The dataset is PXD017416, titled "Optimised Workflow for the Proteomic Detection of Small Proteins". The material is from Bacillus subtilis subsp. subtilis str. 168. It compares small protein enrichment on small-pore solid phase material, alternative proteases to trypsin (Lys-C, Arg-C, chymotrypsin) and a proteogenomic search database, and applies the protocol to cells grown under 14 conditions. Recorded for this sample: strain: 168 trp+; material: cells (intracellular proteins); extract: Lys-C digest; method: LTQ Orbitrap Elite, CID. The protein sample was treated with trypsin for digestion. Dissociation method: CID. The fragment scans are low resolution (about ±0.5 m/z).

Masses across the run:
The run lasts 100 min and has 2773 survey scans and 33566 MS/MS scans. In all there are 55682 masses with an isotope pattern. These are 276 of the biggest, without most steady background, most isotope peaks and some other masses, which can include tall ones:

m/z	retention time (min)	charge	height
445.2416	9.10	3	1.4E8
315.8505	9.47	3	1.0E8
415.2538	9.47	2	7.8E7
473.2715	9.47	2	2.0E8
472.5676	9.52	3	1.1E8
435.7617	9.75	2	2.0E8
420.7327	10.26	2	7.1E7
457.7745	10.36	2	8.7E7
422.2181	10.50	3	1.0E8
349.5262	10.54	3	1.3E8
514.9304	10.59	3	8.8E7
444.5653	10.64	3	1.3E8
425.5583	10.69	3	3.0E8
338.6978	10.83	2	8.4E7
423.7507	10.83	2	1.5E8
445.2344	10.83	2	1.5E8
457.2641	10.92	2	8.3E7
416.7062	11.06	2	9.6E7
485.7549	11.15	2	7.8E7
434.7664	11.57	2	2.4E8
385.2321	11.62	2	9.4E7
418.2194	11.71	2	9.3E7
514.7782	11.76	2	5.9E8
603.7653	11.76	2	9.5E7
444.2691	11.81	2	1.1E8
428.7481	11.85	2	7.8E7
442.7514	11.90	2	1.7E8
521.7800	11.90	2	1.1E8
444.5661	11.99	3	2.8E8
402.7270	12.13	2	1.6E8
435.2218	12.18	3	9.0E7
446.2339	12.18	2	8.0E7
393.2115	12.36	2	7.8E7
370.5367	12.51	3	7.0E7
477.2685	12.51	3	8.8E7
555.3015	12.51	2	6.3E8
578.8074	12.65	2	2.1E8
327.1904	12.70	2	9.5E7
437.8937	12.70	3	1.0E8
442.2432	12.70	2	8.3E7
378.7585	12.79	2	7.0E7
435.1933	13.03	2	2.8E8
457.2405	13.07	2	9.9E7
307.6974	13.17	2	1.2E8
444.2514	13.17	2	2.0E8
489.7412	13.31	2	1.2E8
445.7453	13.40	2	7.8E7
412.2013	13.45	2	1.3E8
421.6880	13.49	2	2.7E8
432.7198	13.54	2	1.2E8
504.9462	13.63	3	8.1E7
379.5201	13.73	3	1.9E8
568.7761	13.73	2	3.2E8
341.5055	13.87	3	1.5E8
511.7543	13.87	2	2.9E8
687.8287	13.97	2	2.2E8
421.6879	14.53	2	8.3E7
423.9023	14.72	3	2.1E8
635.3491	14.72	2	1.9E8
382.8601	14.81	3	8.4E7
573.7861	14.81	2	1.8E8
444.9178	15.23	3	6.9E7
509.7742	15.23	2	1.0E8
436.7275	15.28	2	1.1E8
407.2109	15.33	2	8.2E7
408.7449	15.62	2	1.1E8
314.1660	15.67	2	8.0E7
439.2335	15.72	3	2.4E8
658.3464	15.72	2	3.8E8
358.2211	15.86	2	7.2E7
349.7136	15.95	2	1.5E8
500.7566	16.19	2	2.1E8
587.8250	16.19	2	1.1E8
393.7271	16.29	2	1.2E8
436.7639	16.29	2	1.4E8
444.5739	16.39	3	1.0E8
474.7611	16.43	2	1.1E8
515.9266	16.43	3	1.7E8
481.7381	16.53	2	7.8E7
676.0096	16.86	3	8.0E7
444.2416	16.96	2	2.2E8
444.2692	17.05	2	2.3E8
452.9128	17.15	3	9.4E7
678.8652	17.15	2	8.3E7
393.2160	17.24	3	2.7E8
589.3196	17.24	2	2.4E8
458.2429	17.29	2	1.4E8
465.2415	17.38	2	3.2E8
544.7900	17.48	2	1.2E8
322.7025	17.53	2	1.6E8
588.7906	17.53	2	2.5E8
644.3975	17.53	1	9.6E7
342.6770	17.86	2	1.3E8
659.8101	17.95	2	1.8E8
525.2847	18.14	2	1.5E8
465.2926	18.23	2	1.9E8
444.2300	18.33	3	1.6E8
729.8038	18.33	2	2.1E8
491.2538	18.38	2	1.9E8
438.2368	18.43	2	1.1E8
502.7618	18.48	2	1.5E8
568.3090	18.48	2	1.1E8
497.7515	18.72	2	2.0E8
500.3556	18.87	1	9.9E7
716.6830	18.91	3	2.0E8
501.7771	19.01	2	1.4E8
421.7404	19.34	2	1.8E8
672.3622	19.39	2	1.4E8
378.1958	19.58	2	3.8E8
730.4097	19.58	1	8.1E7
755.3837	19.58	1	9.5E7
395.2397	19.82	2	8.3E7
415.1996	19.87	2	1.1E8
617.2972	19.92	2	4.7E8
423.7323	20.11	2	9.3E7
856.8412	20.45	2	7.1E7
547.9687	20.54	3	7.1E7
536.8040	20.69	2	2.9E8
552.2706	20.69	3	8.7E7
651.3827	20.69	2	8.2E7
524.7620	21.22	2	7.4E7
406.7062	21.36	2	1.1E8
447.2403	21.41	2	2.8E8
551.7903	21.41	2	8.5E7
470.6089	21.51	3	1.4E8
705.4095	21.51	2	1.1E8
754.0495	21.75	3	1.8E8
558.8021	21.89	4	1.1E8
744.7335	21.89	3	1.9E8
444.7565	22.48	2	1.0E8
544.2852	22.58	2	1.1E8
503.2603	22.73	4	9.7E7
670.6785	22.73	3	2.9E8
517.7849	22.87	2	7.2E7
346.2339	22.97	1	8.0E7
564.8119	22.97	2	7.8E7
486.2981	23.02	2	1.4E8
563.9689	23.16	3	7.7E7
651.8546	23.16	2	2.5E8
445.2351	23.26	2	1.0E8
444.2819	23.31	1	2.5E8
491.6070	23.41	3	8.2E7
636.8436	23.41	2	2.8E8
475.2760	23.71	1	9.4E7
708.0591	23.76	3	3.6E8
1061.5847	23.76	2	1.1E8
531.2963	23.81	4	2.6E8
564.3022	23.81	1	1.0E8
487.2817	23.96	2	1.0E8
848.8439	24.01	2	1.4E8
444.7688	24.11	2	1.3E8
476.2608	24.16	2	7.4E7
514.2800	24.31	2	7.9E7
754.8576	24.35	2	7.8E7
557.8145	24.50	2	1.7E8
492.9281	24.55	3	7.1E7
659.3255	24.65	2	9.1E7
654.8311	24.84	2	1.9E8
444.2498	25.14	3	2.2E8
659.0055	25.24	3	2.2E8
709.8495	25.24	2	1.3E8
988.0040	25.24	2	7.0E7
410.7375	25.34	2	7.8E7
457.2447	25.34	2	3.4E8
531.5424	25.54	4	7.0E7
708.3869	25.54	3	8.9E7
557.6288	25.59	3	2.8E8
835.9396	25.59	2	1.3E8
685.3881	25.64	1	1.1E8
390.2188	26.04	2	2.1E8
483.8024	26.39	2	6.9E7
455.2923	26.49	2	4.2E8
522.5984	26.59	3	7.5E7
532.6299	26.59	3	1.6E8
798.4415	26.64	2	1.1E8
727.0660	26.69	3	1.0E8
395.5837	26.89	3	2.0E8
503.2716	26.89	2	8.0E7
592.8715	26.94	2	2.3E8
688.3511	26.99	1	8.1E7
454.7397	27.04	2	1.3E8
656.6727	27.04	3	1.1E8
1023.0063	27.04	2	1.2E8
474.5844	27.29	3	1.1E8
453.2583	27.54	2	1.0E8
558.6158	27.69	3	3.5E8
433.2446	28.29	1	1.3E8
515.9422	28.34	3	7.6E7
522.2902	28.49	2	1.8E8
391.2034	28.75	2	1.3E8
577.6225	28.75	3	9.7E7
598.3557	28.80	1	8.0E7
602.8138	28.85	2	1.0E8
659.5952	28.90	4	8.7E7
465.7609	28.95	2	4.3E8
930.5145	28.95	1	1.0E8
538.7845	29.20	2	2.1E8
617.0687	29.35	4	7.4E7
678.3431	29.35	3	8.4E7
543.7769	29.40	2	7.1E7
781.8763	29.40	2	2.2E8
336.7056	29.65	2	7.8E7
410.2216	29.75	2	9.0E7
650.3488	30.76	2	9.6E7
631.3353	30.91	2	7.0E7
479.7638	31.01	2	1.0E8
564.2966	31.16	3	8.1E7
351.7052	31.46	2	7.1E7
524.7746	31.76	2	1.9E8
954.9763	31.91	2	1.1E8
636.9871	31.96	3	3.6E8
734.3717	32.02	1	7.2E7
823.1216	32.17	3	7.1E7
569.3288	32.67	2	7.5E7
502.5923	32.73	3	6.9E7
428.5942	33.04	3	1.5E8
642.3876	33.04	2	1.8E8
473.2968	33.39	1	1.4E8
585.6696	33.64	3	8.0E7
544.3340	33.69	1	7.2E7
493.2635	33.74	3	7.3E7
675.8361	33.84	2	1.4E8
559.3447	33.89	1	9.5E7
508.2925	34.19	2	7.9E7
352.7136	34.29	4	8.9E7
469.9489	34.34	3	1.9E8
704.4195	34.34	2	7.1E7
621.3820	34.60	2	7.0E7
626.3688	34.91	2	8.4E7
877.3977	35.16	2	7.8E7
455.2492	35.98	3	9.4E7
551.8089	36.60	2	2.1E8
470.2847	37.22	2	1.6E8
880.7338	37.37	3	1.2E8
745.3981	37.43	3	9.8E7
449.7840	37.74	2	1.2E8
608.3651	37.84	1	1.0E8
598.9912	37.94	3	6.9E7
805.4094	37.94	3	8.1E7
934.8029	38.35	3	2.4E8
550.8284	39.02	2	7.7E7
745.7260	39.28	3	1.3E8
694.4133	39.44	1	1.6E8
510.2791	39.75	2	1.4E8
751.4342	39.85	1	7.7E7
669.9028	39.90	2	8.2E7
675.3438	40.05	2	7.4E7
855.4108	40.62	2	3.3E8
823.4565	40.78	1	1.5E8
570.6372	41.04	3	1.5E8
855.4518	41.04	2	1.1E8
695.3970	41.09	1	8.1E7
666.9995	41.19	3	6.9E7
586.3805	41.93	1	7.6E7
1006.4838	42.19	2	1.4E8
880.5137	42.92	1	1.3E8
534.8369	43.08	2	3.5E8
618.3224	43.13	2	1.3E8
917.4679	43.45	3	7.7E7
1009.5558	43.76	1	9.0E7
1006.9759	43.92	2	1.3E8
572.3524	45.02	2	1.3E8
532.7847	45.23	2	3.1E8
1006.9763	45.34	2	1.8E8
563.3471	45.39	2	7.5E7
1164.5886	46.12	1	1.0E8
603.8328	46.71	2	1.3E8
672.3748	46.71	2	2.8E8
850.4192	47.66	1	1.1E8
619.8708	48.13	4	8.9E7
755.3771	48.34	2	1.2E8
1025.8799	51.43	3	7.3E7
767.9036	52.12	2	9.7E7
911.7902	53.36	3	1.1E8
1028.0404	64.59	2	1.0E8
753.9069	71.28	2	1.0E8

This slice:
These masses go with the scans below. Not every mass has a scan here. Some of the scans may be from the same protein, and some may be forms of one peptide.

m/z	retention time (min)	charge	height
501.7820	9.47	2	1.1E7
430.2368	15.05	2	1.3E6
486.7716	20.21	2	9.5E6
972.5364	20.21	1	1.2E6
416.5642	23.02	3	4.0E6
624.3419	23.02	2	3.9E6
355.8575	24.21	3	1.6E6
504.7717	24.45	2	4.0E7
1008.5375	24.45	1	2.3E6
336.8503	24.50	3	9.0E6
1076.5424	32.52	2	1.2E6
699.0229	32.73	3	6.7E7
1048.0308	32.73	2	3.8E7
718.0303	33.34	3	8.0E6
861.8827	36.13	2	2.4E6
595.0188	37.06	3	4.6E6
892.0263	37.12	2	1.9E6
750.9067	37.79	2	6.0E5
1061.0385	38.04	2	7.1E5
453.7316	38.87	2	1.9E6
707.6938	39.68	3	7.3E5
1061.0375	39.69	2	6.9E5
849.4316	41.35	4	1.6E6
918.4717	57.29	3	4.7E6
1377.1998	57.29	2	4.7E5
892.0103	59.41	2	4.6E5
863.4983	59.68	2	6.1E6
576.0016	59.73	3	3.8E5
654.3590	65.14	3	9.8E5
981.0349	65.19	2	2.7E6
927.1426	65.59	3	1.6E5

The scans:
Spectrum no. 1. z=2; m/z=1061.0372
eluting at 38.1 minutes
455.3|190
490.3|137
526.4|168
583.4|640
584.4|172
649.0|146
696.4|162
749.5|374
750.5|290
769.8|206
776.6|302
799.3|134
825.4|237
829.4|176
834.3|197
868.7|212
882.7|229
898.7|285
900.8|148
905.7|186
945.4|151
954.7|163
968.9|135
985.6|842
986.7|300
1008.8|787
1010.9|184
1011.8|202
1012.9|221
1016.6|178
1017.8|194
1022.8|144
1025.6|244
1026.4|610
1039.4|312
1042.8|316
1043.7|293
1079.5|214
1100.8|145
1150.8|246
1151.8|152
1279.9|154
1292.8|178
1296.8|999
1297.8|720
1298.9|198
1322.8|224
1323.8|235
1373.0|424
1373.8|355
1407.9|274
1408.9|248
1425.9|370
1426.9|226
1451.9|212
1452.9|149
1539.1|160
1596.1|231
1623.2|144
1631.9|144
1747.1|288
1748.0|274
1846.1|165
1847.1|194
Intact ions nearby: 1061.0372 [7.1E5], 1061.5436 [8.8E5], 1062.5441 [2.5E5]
Plausible peptides:
- (+26.02)-AVEEAGIEPVDRPEIDVEK (80%)
Source protein: Trigger factor (tig, P80698), if the peptide is right
Identified fragments:
1296.8	y11
985.6	y8
1297.8	y11+i
583.4	b6
1425.9	y12
986.7	y8+i
1747.1	b16
898.7	y16²⁺
1748.0	b16+i
825.4	b8
1596.1	y14
1426.9	y12+i
1012.9	y18²⁺
834.3	y15²⁺
1847.1	b17+i
455.3	b4
1292.8	b12
829.4	y7
584.4	b6+i
526.4	b5
1846.1	b17
696.4	b7
649.0	y11²⁺
1100.8	y9
1631.9	b15
490.3	y4

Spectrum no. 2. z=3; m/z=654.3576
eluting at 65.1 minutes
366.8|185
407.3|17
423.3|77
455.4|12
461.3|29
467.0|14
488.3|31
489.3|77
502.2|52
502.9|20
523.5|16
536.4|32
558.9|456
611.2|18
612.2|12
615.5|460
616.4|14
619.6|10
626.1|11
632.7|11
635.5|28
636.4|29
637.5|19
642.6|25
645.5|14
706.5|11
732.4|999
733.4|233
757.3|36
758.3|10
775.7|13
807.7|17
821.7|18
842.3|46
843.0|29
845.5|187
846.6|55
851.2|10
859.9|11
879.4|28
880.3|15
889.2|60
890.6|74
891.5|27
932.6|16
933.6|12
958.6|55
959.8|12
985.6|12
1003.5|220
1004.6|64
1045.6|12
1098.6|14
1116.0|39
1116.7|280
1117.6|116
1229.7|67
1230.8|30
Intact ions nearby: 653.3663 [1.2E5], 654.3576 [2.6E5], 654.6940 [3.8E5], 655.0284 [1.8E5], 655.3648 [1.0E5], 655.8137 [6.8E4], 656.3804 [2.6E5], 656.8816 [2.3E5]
Plausible peptides:
- ALYQDALDILLPVEYPK (99%)
Source protein: Trigger factor (tig, P80698)
Identified fragments:
732.4	y6
615.5	b11²⁺
558.9	b10²⁺
1116.7	b10
733.4	y6+i
1003.5	b9
845.5	y7
366.8	y6²⁺
1117.6	b10+i
423.3	y7²⁺
890.6	b8
1229.7	b11
1004.6	b9+i
889.2	y15²⁺
846.6	y7+i
958.6	y8
502.2	b9²⁺
1230.8	b11+i
635.5	y5
891.5	b8+i
959.8	y8+i

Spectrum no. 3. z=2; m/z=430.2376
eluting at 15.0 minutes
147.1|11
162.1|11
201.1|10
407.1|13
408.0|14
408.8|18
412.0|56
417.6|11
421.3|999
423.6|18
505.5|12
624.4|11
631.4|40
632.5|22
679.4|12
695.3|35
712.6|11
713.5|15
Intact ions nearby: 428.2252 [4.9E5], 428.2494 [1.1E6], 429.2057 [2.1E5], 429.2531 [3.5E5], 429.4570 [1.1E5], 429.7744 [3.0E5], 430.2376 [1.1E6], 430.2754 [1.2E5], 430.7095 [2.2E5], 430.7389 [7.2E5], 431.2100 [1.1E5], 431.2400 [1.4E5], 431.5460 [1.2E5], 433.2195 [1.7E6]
Plausible peptides:
- EVSHFIK (90%)
Source protein: Transcription repressor NadR (nadR, P39667)
Identified fragments:
421.3	precursor-H2O²⁺
631.4	y5
695.3	b6-H2O
632.5	y5+i

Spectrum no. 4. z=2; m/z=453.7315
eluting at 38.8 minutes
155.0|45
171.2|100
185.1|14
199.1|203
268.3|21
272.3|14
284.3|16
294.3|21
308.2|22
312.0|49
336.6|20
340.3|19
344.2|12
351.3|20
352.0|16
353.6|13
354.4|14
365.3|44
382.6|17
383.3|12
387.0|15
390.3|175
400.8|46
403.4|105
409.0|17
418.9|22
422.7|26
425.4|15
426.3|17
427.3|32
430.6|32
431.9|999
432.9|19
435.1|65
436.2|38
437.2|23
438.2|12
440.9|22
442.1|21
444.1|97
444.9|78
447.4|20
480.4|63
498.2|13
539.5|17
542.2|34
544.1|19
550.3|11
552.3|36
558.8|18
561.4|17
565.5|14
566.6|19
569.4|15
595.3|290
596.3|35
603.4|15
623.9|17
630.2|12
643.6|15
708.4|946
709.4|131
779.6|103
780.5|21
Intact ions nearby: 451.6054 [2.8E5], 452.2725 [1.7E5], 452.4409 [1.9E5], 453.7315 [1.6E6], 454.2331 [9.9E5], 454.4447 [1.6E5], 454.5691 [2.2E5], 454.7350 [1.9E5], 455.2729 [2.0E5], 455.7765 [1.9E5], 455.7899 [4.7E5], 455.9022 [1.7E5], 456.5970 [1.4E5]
Plausible peptides:
- (+26.02)-TALDDAFK (70%)
Source protein: Trigger factor (tig, P80698), if the peptide is right
Identified fragments:
708.4	y6
595.3	y5
199.1	b2
390.3	y7²⁺
709.4	y6+i
779.6	y7
171.2	a2
480.4	y4
365.3	y3
596.3	y5+i
542.2	b5
427.3	b4
780.5	y7+i

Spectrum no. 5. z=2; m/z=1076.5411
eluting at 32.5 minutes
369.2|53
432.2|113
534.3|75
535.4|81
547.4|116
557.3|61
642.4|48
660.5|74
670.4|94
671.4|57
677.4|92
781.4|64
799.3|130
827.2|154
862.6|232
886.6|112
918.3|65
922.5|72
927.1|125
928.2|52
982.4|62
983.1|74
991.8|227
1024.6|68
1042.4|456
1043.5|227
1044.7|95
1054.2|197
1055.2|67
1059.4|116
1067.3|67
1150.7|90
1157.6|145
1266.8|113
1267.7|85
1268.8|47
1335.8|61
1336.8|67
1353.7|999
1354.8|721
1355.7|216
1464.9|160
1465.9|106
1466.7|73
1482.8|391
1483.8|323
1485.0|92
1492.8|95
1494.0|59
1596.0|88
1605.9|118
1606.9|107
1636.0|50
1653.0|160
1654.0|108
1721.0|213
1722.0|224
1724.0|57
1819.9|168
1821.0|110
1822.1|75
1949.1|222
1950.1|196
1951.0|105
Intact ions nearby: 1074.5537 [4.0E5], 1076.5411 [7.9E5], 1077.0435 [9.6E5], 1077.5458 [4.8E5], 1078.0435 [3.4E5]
Plausible peptides:
- AVEEAGIEPVDRPEIDVE(+57.02)K (65%)
- AVEEAGIEPVDRPEIDVEK(+57.02) (5%)
The site of the modification is ambiguous.
Source protein: Trigger factor (tig, P80698), if the peptide is right
Identified fragments (first sequence):
1353.7	y11
1354.8	y11+i
1042.4	y8
1482.8	y12
1483.8	y12+i
862.6	y15²⁺
991.8	y17²⁺
1043.5	y8+i
1722.0	b16+i
1721.0	b16
1819.9	b17
1464.9	y12-H2O or a14
1653.0	y14
827.2	y14²⁺
1157.6	y9
799.3	b8
927.1	y16²⁺
1605.9	b15
547.4	y4
1266.8	b12
432.2	y3
886.6	y7
1821.0	b17+i
1654.0	y14+i
1606.9	b15+i
1492.8	b14
670.4	b7
677.4	y11²⁺
1596.0	y13
1267.7	b12+i
660.5	y5
1024.6	y8-H2O
1336.8	y11-NH3
781.4	b8-H2O
557.3	b6
1494.0	b14+i
1724.0	y15
1636.0	y14-NH3

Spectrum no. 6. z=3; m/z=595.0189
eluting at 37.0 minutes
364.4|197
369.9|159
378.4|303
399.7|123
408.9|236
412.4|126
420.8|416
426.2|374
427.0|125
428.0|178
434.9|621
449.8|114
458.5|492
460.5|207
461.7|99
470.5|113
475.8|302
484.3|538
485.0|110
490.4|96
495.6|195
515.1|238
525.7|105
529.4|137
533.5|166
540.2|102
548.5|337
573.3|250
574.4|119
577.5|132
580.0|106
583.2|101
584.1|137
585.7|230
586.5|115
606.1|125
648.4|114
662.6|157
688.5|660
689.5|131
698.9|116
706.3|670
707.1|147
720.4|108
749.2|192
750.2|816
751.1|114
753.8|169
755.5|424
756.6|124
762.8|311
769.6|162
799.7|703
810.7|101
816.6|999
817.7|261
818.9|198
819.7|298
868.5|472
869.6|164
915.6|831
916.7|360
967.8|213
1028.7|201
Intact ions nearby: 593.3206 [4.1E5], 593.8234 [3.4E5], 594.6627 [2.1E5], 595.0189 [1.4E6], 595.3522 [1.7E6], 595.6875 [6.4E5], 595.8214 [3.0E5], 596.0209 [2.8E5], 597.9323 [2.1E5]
Plausible peptides:
- ANVSRQVIVQDISLLK (99%)
Source protein: Transcription repressor NadR (nadR, P39667)
Identified fragments:
816.6	y7
915.6	y8
750.2	y13²⁺
799.7	y14²⁺
706.3	b13²⁺ or y12²⁺
688.5	y6
434.9	b8²⁺
484.3	b9²⁺
458.5	y8²⁺
868.5	b8
755.5	b7
916.7	y8+i
548.5	b10²⁺
762.8	b14²⁺
378.4	b7²⁺
817.7	y7+i
573.3	y5
515.1	y9²⁺
408.9	y7²⁺
460.5	y4
1028.7	y9
869.6	b8+i
662.6	b12²⁺
689.5	y6+i
606.1	b11²⁺
756.6	b7+i
574.4	y5+i

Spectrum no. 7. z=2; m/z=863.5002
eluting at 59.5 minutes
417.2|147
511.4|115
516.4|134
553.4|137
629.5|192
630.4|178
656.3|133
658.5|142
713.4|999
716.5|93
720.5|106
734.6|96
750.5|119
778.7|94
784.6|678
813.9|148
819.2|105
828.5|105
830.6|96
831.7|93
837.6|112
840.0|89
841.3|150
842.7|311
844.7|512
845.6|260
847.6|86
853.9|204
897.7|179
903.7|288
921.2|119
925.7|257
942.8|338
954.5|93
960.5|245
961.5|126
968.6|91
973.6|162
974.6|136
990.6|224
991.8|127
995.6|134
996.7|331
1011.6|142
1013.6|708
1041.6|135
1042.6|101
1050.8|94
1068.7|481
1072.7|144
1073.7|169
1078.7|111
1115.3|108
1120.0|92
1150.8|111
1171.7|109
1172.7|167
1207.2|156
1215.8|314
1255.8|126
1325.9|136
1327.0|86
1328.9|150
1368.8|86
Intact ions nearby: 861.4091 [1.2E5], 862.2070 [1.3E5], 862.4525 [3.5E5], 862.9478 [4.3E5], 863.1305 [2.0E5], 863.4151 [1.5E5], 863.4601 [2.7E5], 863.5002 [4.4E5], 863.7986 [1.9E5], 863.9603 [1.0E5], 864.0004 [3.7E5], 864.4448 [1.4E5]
Plausible peptides:
- GGLAVLFGNLAPDGAIIK (90%)
Source protein: Dihydroxy-acid dehydratase (ilvD, P51785)
Identified fragments:
713.4	y7
1013.6	b11
784.6	y8
1068.7	y11
942.8	b10
996.7	b11-NH3
1215.8	y12
925.7	b10-NH3
897.7	y9
1328.9	y13
1011.6	y10
658.5	b7
995.6	b11-H2O
511.4	b6

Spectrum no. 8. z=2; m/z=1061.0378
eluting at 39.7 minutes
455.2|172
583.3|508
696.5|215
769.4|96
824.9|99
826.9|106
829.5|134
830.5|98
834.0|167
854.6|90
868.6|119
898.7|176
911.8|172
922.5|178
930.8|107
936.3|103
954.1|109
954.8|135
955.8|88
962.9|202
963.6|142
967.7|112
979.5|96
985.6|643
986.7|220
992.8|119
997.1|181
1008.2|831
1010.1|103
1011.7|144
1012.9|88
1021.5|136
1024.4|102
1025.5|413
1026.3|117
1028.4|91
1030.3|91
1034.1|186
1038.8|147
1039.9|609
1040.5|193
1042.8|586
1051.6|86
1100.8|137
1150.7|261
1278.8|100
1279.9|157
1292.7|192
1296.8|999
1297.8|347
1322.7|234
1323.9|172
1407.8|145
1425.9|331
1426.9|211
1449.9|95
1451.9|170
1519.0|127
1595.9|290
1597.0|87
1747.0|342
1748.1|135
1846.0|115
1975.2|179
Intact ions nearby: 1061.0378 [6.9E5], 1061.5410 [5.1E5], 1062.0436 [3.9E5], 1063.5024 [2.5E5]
Plausible peptides:
- (+26.02)-AVEEAGIEPVDRPEIDVEK (85%)
Source protein: Trigger factor (tig, P80698)
Identified fragments:
1296.8	y11
985.6	y8
583.3	b6
1297.8	y11+i
1747.0	b16
1425.9	y12
1595.9	y14
986.7	y8+i
696.5	b7
1426.9	y12+i
1292.7	b12
1975.2	b18
922.5	b9
898.7	y16²⁺
455.2	b4
834.0	y15²⁺
1407.8	y12-H2O
1021.5	b10
1748.1	b16+i
829.5	y7
1519.0	b14
1846.0	b17
967.7	y8-H2O
954.1	y17-H2O²⁺
1597.0	y14+i

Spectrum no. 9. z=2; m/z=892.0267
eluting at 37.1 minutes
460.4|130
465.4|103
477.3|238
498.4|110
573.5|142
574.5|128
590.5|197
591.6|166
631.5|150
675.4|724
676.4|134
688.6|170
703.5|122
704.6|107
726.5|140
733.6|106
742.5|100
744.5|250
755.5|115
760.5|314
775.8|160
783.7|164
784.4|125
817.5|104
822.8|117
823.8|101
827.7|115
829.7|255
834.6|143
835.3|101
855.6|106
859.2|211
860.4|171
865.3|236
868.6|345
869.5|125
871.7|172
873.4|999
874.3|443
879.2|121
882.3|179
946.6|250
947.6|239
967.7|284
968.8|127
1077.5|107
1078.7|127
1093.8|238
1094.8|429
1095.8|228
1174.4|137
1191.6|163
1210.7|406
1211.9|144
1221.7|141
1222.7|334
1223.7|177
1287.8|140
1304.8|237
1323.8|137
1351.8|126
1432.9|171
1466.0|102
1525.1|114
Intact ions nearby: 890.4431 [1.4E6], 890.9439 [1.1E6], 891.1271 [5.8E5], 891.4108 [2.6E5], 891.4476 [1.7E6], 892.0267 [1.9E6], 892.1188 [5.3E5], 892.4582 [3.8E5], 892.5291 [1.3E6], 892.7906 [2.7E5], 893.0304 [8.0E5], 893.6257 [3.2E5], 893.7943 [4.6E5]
The same neutral mass as scan 6, in a different charge state and at about the same time. The peaks in common include that scan's b7, b8, y4, y5 and y6.
Plausible peptides:
- ANVSRQVIVQDISLLK (90%)
Source protein: Transcription repressor NadR (nadR, P39667)
Identified fragments:
1210.7	b11
868.6	b8
967.7	b9
688.6	y6
1211.9	b11+i
573.5	y5
1323.8	b12
460.4	y4
968.8	b9+i
1078.7	b10-NH3
869.5	b8+i
755.5	b7

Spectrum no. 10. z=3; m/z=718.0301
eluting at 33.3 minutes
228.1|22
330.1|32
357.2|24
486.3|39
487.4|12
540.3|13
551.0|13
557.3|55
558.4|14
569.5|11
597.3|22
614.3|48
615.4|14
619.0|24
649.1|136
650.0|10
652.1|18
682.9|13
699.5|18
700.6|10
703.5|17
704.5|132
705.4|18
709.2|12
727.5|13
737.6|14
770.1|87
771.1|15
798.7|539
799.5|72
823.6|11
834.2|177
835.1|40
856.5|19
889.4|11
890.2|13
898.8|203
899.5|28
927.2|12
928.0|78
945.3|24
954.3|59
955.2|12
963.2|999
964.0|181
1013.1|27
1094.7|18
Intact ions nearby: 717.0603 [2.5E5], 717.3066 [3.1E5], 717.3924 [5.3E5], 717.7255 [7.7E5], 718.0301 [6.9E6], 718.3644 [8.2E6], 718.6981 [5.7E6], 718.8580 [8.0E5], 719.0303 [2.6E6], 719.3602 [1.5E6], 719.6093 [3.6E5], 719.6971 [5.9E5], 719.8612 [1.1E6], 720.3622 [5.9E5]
Relative to scan 8, this peptide measures about 31.01 Da heavier. Shared peaks include that scan's y15²⁺ and y16²⁺. Moved by the same mass: scan 8's b4 to 486.3, b6 to 614.3.
Plausible peptides:
- (+57.02)-AVEEAGIEPVDRPEIDVEK (70%)
Source protein: Trigger factor (tig, P80698), if the peptide is right
Identified fragments:
963.2	y17²⁺
798.7	y14²⁺
898.8	y16²⁺
834.2	y15²⁺
649.1	y11²⁺
704.5	y12-H2O²⁺
770.1	y13²⁺
954.3	y17-H2O²⁺
557.3	b5
614.3	b6
486.3	b4
357.2	b3
228.1	b2
597.3	b6-NH3
615.4	b6+i
558.4	b5+i
487.4	b4+i

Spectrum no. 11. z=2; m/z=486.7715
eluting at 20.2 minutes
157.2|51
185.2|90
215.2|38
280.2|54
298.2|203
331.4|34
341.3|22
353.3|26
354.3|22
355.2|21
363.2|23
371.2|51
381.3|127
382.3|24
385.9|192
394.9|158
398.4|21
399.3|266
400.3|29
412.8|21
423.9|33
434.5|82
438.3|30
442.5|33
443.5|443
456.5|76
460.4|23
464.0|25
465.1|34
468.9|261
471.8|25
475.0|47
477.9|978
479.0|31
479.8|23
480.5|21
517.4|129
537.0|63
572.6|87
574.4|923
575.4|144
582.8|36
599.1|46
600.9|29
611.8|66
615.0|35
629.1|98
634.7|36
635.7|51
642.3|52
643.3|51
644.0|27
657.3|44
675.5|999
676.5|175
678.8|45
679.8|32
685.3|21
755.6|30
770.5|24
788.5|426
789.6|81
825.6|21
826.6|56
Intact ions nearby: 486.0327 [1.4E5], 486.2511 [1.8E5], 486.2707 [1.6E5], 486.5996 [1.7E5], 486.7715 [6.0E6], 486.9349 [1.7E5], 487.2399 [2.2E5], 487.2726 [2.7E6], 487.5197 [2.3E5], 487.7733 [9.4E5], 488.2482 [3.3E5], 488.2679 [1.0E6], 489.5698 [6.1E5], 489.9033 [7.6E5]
Plausible peptides:
- SPLTGGELAK (99%)
Source protein: Transcription repressor NadR (nadR, P39667)
Identified fragments:
675.5	y7
477.9	precursor-H2O²⁺
574.4	y6
443.5	y9²⁺
788.5	y8
399.3	b4
298.2	b3
385.9	y8-H2O²⁺
676.5	y7+i
394.9	y8²⁺
575.4	y6+i
517.4	y5
381.3	b4-H2O
185.2	b2
434.5	y9-H2O²⁺
789.6	y8+i
456.5	b5
826.6	b9
280.2	b3-H2O
642.3	b7
157.2	a2
331.4	y3
755.6	b8
438.3	b5-H2O
400.3	b4+i
770.5	y8-H2O
460.4	y4

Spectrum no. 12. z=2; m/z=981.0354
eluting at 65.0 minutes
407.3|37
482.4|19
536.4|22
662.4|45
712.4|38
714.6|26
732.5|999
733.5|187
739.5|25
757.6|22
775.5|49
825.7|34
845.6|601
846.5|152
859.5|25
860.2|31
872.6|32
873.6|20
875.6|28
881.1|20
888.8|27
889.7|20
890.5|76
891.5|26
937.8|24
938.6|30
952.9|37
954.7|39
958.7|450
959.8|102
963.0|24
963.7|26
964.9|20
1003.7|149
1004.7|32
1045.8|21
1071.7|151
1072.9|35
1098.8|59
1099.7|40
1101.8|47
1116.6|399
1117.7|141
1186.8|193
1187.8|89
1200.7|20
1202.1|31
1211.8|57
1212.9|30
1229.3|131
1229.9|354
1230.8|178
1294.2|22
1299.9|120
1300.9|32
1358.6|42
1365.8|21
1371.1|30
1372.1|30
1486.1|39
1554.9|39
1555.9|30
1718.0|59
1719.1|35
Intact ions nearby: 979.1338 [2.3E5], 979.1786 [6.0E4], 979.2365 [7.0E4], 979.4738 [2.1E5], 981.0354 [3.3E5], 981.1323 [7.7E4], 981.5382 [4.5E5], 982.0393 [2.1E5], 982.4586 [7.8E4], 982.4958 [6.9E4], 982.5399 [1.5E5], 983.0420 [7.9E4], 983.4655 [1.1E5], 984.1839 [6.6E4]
Same neutral mass as scan 2, in a different charge state and at about the same time. Shared peaks include scan 2's b8, b9, b10, b11, y6, y7 and y8.
Plausible peptides:
- ALYQDALDILLPVEYPK (99%)
Source protein: Trigger factor (tig, P80698)
Identified fragments:
732.5	y6
845.6	y7
958.7	y8
1116.6	b10
1229.9	b11
1186.8	y10
733.5	y6+i
1230.8	b11+i
846.5	y7+i
1071.7	y9
1003.7	b9
1117.7	b10+i
1299.9	y11
959.8	y8+i
1187.8	y10+i
890.5	b8
1718.0	b15
1098.8	b10-H2O
1211.8	b11-H2O
775.5	b7
662.4	b6
1554.9	b14
407.3	y3
1719.1	b15+i
1072.9	y9+i
872.6	b8-H2O
1004.7	b9+i
1300.9	y11+i
1212.9	b11-H2O+i
1555.9	b14+i
891.5	b8+i
757.6	b7-H2O
536.4	y4

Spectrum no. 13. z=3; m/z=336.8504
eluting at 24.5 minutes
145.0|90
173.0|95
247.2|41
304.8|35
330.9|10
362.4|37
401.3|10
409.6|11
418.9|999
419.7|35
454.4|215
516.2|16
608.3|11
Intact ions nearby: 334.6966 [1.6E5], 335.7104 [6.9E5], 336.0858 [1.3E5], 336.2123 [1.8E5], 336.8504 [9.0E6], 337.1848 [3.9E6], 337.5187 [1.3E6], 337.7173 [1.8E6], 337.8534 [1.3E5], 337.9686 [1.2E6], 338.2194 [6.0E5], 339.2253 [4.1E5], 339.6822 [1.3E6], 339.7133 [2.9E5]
Plausible peptides:
- TALDDAFKK (99%)
Source protein: Trigger factor (tig, P80698)
Identified fragments:
418.9	y7²⁺
454.4	y8²⁺
173.0	b2
145.0	a2
247.2	y4²⁺
362.4	y6²⁺
304.8	y5²⁺
516.2	b5
608.3	y5
401.3	b4

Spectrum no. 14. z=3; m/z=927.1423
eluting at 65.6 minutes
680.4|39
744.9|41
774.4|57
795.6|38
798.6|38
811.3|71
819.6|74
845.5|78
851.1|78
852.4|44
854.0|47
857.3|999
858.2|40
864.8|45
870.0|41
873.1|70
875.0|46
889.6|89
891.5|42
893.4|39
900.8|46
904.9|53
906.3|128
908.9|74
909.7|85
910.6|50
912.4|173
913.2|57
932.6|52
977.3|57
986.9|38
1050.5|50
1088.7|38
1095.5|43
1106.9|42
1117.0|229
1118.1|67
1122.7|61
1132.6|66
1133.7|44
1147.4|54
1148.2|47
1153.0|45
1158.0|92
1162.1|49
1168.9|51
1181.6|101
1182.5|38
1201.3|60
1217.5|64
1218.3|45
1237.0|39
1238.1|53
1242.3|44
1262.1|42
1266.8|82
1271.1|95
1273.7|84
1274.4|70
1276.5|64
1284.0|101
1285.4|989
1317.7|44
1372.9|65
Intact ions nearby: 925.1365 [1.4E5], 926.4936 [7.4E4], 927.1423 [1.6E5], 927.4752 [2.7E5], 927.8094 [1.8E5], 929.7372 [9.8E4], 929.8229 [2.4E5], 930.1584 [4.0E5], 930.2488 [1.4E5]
Plausible peptides:
- (+26.02)-LAPASDVFIEDLHEAGGVSAALNELSK (80%)
Source protein: Dihydroxy-acid dehydratase (ilvD, P51785), if the peptide is right
Identified fragments:
857.3	y25³⁺
1285.4	y25²⁺
1158.0	y22²⁺
1273.7	b25²⁺
845.5	y8
774.4	y7
932.6	y9
680.4	b7
1088.7	y11

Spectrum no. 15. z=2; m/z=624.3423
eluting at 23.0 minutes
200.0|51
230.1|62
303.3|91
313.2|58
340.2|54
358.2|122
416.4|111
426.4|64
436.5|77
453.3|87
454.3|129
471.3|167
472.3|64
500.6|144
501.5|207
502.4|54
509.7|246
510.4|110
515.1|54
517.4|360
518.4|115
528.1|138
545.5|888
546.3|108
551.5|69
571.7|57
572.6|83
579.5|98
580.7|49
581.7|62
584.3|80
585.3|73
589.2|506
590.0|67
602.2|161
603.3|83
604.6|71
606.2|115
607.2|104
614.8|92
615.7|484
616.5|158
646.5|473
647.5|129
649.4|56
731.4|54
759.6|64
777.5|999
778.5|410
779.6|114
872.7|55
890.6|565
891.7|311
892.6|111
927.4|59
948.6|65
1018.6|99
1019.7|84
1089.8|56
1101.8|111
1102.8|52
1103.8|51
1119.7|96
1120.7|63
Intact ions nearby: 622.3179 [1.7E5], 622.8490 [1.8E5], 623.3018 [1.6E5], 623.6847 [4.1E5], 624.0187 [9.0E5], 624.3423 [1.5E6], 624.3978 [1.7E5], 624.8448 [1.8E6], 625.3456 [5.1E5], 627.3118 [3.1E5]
Plausible peptides:
- SAAQLMETIRK (99%)
Source protein: Dihydroxy-acid dehydratase (ilvD, P51785)
Identified fragments:
777.5	y6
545.5	y9²⁺
890.6	y7
615.7	precursor-H2O²⁺
646.5	y5
778.5	y6+i
517.4	y4
891.7	y7+i
471.3	b5
454.3	b5-NH3
647.5	y5+i
358.2	b4
518.4	y4+i
1101.8	b10
416.4	y3
1018.6	y8
303.3	y2
453.3	b5-H2O
584.3	b6-H2O
472.3	b5+i
759.6	y6-H2O
230.1	b3
1089.8	y9
872.7	y7-H2O
731.4	b7
340.2	b4-H2O
1102.8	b10+i

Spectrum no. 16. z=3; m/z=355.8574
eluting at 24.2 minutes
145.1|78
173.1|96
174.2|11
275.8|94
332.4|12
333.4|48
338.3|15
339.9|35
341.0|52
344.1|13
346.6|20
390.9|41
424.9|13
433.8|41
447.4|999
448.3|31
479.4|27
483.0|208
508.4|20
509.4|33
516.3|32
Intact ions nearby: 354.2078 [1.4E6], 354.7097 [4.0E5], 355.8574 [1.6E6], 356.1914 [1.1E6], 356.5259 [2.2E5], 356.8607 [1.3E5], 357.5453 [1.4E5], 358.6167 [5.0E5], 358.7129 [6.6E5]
Relative to scan 13, the neutral mass is about 57.02 Da heavier. The peaks in common include scan 13's b2 and b5. Shifted by that mass, divided by the ion's charge: scan 13's y4²⁺ to 275.8, y5²⁺ to 333.4, y6²⁺ to 390.9, y7²⁺ to 447.4, y8²⁺ to 483.0.
Plausible peptides:
- TALDDAFK(+57.02)K (65%)
- TALDDAFKK(+57.02) (5%)
The site of the modification is ambiguous.
Source protein: Trigger factor (tig, P80698), if the peptide is right
Identified fragments (first sequence):
447.4	y7²⁺
483.0	y8²⁺
173.1	b2
275.8	y4²⁺
145.1	a2
333.4	y5²⁺
390.9	y6²⁺
516.3	b5
479.4	y3

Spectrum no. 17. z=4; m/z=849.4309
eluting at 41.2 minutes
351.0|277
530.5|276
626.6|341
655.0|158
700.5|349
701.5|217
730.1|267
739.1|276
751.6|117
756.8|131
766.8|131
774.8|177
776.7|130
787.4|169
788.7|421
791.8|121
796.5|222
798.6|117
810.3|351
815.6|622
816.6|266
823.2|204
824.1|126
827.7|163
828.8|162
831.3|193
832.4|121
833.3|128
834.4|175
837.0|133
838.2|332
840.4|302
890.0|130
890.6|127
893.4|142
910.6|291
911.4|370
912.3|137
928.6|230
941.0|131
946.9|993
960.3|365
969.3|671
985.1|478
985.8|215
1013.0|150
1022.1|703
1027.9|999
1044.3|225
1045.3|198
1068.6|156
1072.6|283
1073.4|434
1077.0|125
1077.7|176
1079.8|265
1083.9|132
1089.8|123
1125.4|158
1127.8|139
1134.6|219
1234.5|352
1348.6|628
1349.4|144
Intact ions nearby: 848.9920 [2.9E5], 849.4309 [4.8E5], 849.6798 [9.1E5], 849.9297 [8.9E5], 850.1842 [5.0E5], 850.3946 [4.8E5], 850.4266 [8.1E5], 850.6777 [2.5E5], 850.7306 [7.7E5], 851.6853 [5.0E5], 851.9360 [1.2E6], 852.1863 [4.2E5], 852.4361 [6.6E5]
Plausible peptides:
- TGGVQN(+0.98)GITRHEGPAVVFDSQDEALDGIINRK (75%)
- TGGVQ(+0.98)NGITRHEGPAVVFDSQDEALDGIINRK (15%)
The site of the modification is ambiguous.
Source protein: Dihydroxy-acid dehydratase (ilvD, P51785)
Identified fragments (first sequence):
1027.9	y28³⁺
946.9	y26³⁺
969.3	b19²⁺
1348.6	b26²⁺
815.6	y7
985.1	y27³⁺
788.7	b16²⁺
911.4	b18²⁺
960.3	y17²⁺
1234.5	b24²⁺
700.5	y6
626.6	b12²⁺
838.2	b17²⁺
910.6	y16²⁺ or y8-H2O
1072.6	y20²⁺
351.0	y6²⁺
530.5	y4
739.1	b15²⁺
730.1	y13²⁺ or b15-H2O²⁺
816.6	y7+i
1079.8	y30³⁺
928.6	y8
1044.3	y19²⁺
787.4	y14²⁺
655.0	b13²⁺
1083.9	b31³⁺
756.8	b22³⁺
890.0	y24³⁺
1077.0	b21²⁺

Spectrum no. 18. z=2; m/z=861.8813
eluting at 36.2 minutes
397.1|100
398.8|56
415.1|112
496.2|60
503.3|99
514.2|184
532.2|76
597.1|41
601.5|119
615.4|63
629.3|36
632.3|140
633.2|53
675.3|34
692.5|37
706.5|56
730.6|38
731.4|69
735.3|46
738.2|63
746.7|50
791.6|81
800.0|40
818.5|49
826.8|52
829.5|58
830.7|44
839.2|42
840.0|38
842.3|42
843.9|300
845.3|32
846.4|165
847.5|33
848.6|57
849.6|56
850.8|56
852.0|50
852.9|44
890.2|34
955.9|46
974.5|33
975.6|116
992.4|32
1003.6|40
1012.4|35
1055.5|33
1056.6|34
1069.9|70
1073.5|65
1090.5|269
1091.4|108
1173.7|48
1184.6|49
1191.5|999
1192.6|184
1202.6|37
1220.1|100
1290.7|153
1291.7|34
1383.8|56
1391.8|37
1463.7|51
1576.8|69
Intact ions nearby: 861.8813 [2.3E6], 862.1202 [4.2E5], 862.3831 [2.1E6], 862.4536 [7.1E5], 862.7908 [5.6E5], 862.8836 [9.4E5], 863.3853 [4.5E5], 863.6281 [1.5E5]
Plausible peptides:
- DDTTVTDEDVQ(+0.98)NELK (95%)
Source protein: Trigger factor (tig, P80698)
Identified fragments:
1191.5	y10
1090.5	y9
1192.6	y10+i
514.2	b5-H2O
846.4	y7
1290.7	y11
632.3	y5
975.6	y8
415.1	b4-H2O
503.3	y4
532.2	b5
731.4	y6
829.5	y7-NH3
633.2	b6
1463.7	b13
1391.8	y12
1202.6	b11-H2O
1291.7	y11+i
847.5	y7+i
992.4	b9

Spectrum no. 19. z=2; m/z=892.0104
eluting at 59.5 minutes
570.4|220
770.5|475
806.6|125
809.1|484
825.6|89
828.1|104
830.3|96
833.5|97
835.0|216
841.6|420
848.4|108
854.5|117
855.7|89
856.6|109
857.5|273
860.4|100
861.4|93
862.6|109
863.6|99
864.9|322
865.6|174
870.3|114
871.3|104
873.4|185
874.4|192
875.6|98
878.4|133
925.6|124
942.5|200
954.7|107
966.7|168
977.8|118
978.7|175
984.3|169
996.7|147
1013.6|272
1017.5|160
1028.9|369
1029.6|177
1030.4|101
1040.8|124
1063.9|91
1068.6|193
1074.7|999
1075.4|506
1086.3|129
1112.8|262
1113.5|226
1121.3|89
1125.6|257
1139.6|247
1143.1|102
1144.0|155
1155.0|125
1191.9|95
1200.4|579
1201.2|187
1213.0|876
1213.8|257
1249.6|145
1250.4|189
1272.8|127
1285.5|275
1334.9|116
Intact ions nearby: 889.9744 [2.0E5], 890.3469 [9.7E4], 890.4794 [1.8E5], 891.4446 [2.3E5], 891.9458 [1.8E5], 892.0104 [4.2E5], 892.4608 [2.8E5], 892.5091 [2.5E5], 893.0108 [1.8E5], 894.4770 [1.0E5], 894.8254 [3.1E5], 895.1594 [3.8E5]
Plausible peptides:
- GGLAVLFGNLAPD(+57.02)GAIIK (35%)
Source protein: Dihydroxy-acid dehydratase (ilvD, P51785), if the peptide is right
Identified fragments:
770.5	y7
841.6	y8
1013.6	b11
1125.6	y11
835.0	y16²⁺
942.5	b10
1068.6	y10
1272.8	y12
954.7	y9

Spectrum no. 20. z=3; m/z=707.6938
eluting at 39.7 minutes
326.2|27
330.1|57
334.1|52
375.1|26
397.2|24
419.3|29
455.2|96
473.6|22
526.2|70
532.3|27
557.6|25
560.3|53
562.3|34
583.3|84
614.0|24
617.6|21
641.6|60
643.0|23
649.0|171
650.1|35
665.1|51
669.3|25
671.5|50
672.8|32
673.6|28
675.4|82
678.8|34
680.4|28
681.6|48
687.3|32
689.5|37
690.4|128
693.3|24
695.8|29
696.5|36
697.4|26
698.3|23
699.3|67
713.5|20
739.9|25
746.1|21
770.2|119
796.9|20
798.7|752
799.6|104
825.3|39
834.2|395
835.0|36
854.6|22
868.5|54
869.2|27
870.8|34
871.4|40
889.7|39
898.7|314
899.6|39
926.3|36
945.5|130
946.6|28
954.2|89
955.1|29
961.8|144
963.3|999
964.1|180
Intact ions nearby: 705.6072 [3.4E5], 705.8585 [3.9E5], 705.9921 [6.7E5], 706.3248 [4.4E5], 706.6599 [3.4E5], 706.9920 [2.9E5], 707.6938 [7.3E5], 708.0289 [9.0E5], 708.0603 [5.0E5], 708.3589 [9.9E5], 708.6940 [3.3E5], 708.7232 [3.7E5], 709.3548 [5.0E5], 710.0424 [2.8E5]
Same neutral mass as scan 8, at another charge and at about the same time. The peaks in common include that scan's b4, b6, b7, y15²⁺ and y16²⁺.
Plausible peptides:
- (+26.02)-AVEEAGIEPVDRPEIDVEK (85%)
Source protein: Trigger factor (tig, P80698)
Identified fragments:
963.3	y17²⁺
798.7	y14²⁺
834.2	y15²⁺
898.7	y16²⁺
649.0	y11²⁺
770.2	y13²⁺
455.2	b4
954.2	y17-H2O²⁺
583.3	b6
675.4	y18³⁺
526.2	b5
696.5	b7
326.2	b3

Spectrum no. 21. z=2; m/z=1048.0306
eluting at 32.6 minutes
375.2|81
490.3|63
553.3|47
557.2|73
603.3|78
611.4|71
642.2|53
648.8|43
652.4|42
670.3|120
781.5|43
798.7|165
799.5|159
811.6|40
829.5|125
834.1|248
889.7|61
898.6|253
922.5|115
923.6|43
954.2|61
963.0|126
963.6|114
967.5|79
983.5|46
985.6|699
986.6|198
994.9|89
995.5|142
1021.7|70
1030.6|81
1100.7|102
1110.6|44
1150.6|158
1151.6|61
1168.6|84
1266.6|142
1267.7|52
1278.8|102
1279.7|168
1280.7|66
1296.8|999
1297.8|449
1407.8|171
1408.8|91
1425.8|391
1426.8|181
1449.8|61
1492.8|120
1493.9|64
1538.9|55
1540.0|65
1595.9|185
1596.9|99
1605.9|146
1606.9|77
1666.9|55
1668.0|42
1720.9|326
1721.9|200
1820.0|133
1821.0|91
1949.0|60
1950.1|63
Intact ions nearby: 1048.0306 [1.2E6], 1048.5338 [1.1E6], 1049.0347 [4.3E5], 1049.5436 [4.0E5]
Compared with scan 20, this peptide measures about 26.01 Da lighter. Recurring here: scan 20's y11²⁺, y14²⁺, y15²⁺, y16²⁺ and y17²⁺. Shifted by that mass: that scan's b6 to 557.2, b7 to 670.3.
Plausible peptides:
- AVEEAGIEPVDRPEIDVEK (99%)
Source protein: Trigger factor (tig, P80698)
Identified fragments:
1296.8	y11
985.6	y8
1297.8	y11+i
1425.8	y12
1720.9	b16
898.6	y16²⁺
834.1	y15²⁺
1721.9	b16+i
986.6	y8+i
1595.9	y14
1426.8	y12+i
1407.8	y12-H2O
1279.7	y11-NH3
798.7	y14²⁺
1605.9	b15
1266.6	b12
995.5	b10
1820.0	b17
963.0	y17²⁺
829.5	y7
1492.8	b14
670.3	b7
1100.7	y9
1278.8	y11-H2O
1596.9	y14+i
1821.0	b17+i
375.2	y3
603.3	y5
1606.9	b15+i
557.2	b6
1280.7	y11-NH3+i
1540.0	y13+i
1493.9	b14+i
490.3	y4
1950.1	b18+i
889.7	y16-H2O²⁺
1949.0	b18
1666.9	y15
1538.9	y13
642.2	a7
1267.7	b12+i
1110.6	b11
781.5	b8-H2O
648.8	y11²⁺
652.4	b7-H2O
1668.0	y15+i
811.6	y7-H2O

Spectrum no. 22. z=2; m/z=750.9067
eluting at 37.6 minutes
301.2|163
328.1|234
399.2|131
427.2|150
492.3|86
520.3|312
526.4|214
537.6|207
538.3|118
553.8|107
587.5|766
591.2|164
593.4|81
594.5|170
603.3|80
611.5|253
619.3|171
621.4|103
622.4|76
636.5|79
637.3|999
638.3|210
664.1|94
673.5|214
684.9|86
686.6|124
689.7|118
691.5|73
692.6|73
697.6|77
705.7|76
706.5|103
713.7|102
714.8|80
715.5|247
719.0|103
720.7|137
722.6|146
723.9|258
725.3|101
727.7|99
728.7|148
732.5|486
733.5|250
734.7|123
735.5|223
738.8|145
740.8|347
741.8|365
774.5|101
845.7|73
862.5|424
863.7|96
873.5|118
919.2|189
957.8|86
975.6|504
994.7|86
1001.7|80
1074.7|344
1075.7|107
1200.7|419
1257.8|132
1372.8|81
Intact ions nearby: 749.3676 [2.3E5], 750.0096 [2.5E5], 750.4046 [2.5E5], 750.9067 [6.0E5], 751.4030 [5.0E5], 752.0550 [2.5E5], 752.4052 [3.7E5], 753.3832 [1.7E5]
Plausible peptides:
- (+26.02)-EGDVVIIRYEGPK (85%)
Source protein: Dihydroxy-acid dehydratase (ilvD, P51785)
Identified fragments:
587.5	y10²⁺
975.6	y8
862.5	y7
1200.7	b10
741.8	precursor-H2O²⁺
1074.7	y9
328.1	b3
526.4	b5
673.5	y12²⁺
301.2	y3
427.2	b4
1257.8	b11
399.2	a4
1075.7	y9+i
621.4	b6-H2O
863.7	y7+i
593.4	y5

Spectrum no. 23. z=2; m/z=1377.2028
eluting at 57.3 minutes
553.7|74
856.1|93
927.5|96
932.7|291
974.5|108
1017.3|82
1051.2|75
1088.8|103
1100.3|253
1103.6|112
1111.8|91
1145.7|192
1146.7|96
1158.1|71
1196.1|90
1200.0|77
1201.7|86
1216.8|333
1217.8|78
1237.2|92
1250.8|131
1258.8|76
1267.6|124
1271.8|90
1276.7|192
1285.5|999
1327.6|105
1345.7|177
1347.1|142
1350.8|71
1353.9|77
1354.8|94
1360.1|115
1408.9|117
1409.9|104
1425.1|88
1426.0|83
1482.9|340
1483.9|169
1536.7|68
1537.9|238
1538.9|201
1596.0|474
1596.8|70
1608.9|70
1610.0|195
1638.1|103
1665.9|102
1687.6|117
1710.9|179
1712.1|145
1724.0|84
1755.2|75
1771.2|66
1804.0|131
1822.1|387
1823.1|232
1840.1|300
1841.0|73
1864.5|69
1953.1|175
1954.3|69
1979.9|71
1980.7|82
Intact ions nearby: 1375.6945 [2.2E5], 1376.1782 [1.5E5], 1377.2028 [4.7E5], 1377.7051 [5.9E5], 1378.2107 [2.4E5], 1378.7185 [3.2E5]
Plausible peptides:
- LAPASDVFIEDLHEAGGVSAALNELSK (99%)
Source protein: Dihydroxy-acid dehydratase (ilvD, P51785)
Identified fragments:
1285.5	y25²⁺
1596.0	y16
1822.1	b18
1482.9	y15
1216.8	y13
1840.1	y18
932.7	y9
1100.3	y21²⁺
1537.9	b14
1823.1	b18+i
1538.9	b14+i
1145.7	y12
1710.9	y17
1345.7	y14
1953.1	y19
1483.9	y15+i
1804.0	b18-H2O
1408.9	b13
1409.9	b13+i
1088.8	y11
1665.9	b16
1146.7	y12+i
856.1	y17²⁺
1271.8	b12
1217.8	y13+i
1841.0	y18+i
1608.9	b15
1596.8	y16+i
1954.3	y19+i

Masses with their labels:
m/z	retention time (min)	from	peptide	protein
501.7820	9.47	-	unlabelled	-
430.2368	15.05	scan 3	EVSHFIK	nadR
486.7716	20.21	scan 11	SPLTGGELAK	nadR
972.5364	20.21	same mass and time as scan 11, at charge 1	SPLTGGELAK	nadR
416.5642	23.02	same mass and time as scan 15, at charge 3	SAAQLMETIRK	ilvD
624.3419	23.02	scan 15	SAAQLMETIRK	ilvD
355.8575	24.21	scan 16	TALDDAFK(+57.02)K (uncertain)	tig, if the peptide is right
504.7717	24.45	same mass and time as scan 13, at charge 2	TALDDAFKK	tig
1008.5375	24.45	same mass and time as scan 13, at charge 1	TALDDAFKK	tig
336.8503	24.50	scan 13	TALDDAFKK	tig
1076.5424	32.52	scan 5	AVEEAGIEPVDRPEIDVE(+57.02)K (uncertain)	tig, if the peptide is right
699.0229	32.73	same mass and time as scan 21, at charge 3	AVEEAGIEPVDRPEIDVEK	tig
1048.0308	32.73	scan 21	AVEEAGIEPVDRPEIDVEK	tig
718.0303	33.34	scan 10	(+57.02)-AVEEAGIEPVDRPEIDVEK (uncertain)	tig, if the peptide is right
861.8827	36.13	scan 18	DDTTVTDEDVQ(+0.98)NELK	tig
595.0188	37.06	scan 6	ANVSRQVIVQDISLLK	nadR
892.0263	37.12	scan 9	ANVSRQVIVQDISLLK	nadR
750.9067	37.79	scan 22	(+26.02)-EGDVVIIRYEGPK	ilvD
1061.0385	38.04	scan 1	(+26.02)-AVEEAGIEPVDRPEIDVEK (uncertain)	tig, if the peptide is right
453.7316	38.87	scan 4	(+26.02)-TALDDAFK (uncertain)	tig, if the peptide is right
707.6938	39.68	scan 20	(+26.02)-AVEEAGIEPVDRPEIDVEK	tig
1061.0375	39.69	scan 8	(+26.02)-AVEEAGIEPVDRPEIDVEK	tig
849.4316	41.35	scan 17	TGGVQN(+0.98)GITRHEGPAVVFDSQDEALDGIINRK (site uncertain)	ilvD
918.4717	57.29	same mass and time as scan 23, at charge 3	LAPASDVFIEDLHEAGGVSAALNELSK	ilvD
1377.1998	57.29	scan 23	LAPASDVFIEDLHEAGGVSAALNELSK	ilvD
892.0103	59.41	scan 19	GGLAVLFGNLAPD(+57.02)GAIIK (only a guess)	ilvD, if the peptide is right
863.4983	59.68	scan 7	GGLAVLFGNLAPDGAIIK	ilvD
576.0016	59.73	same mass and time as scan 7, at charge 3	GGLAVLFGNLAPDGAIIK	ilvD
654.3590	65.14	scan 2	ALYQDALDILLPVEYPK	tig
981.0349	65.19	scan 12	ALYQDALDILLPVEYPK	tig
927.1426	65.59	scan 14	(+26.02)-LAPASDVFIEDLHEAGGVSAALNELSK (uncertain)	ilvD, if the peptide is right

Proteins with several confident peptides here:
- Scans 2, 8, 12, 13, 18, 20 and 21: 4 peptides of Trigger factor (tig, P80698). These scans cover residues 26-34, 62-97 and 129-143 of its 424 residues. Scans 1, 4, 5, 10 and 16 may belong here too.
- Scans 3, 6, 9 and 11: 3 peptides of Transcription repressor NadR (nadR, P39667). These scans cover residues 25-34, 36-51 and 128-134 of its 180 residues.
- Scans 7, 15, 17, 22 and 23: 5 peptides of Dihydroxy-acid dehydratase (ilvD, P51785). These scans cover residues 235-245, 307-333, 376-425 and 428-440 of its 558 residues. Scans 14 and 19 may belong here too.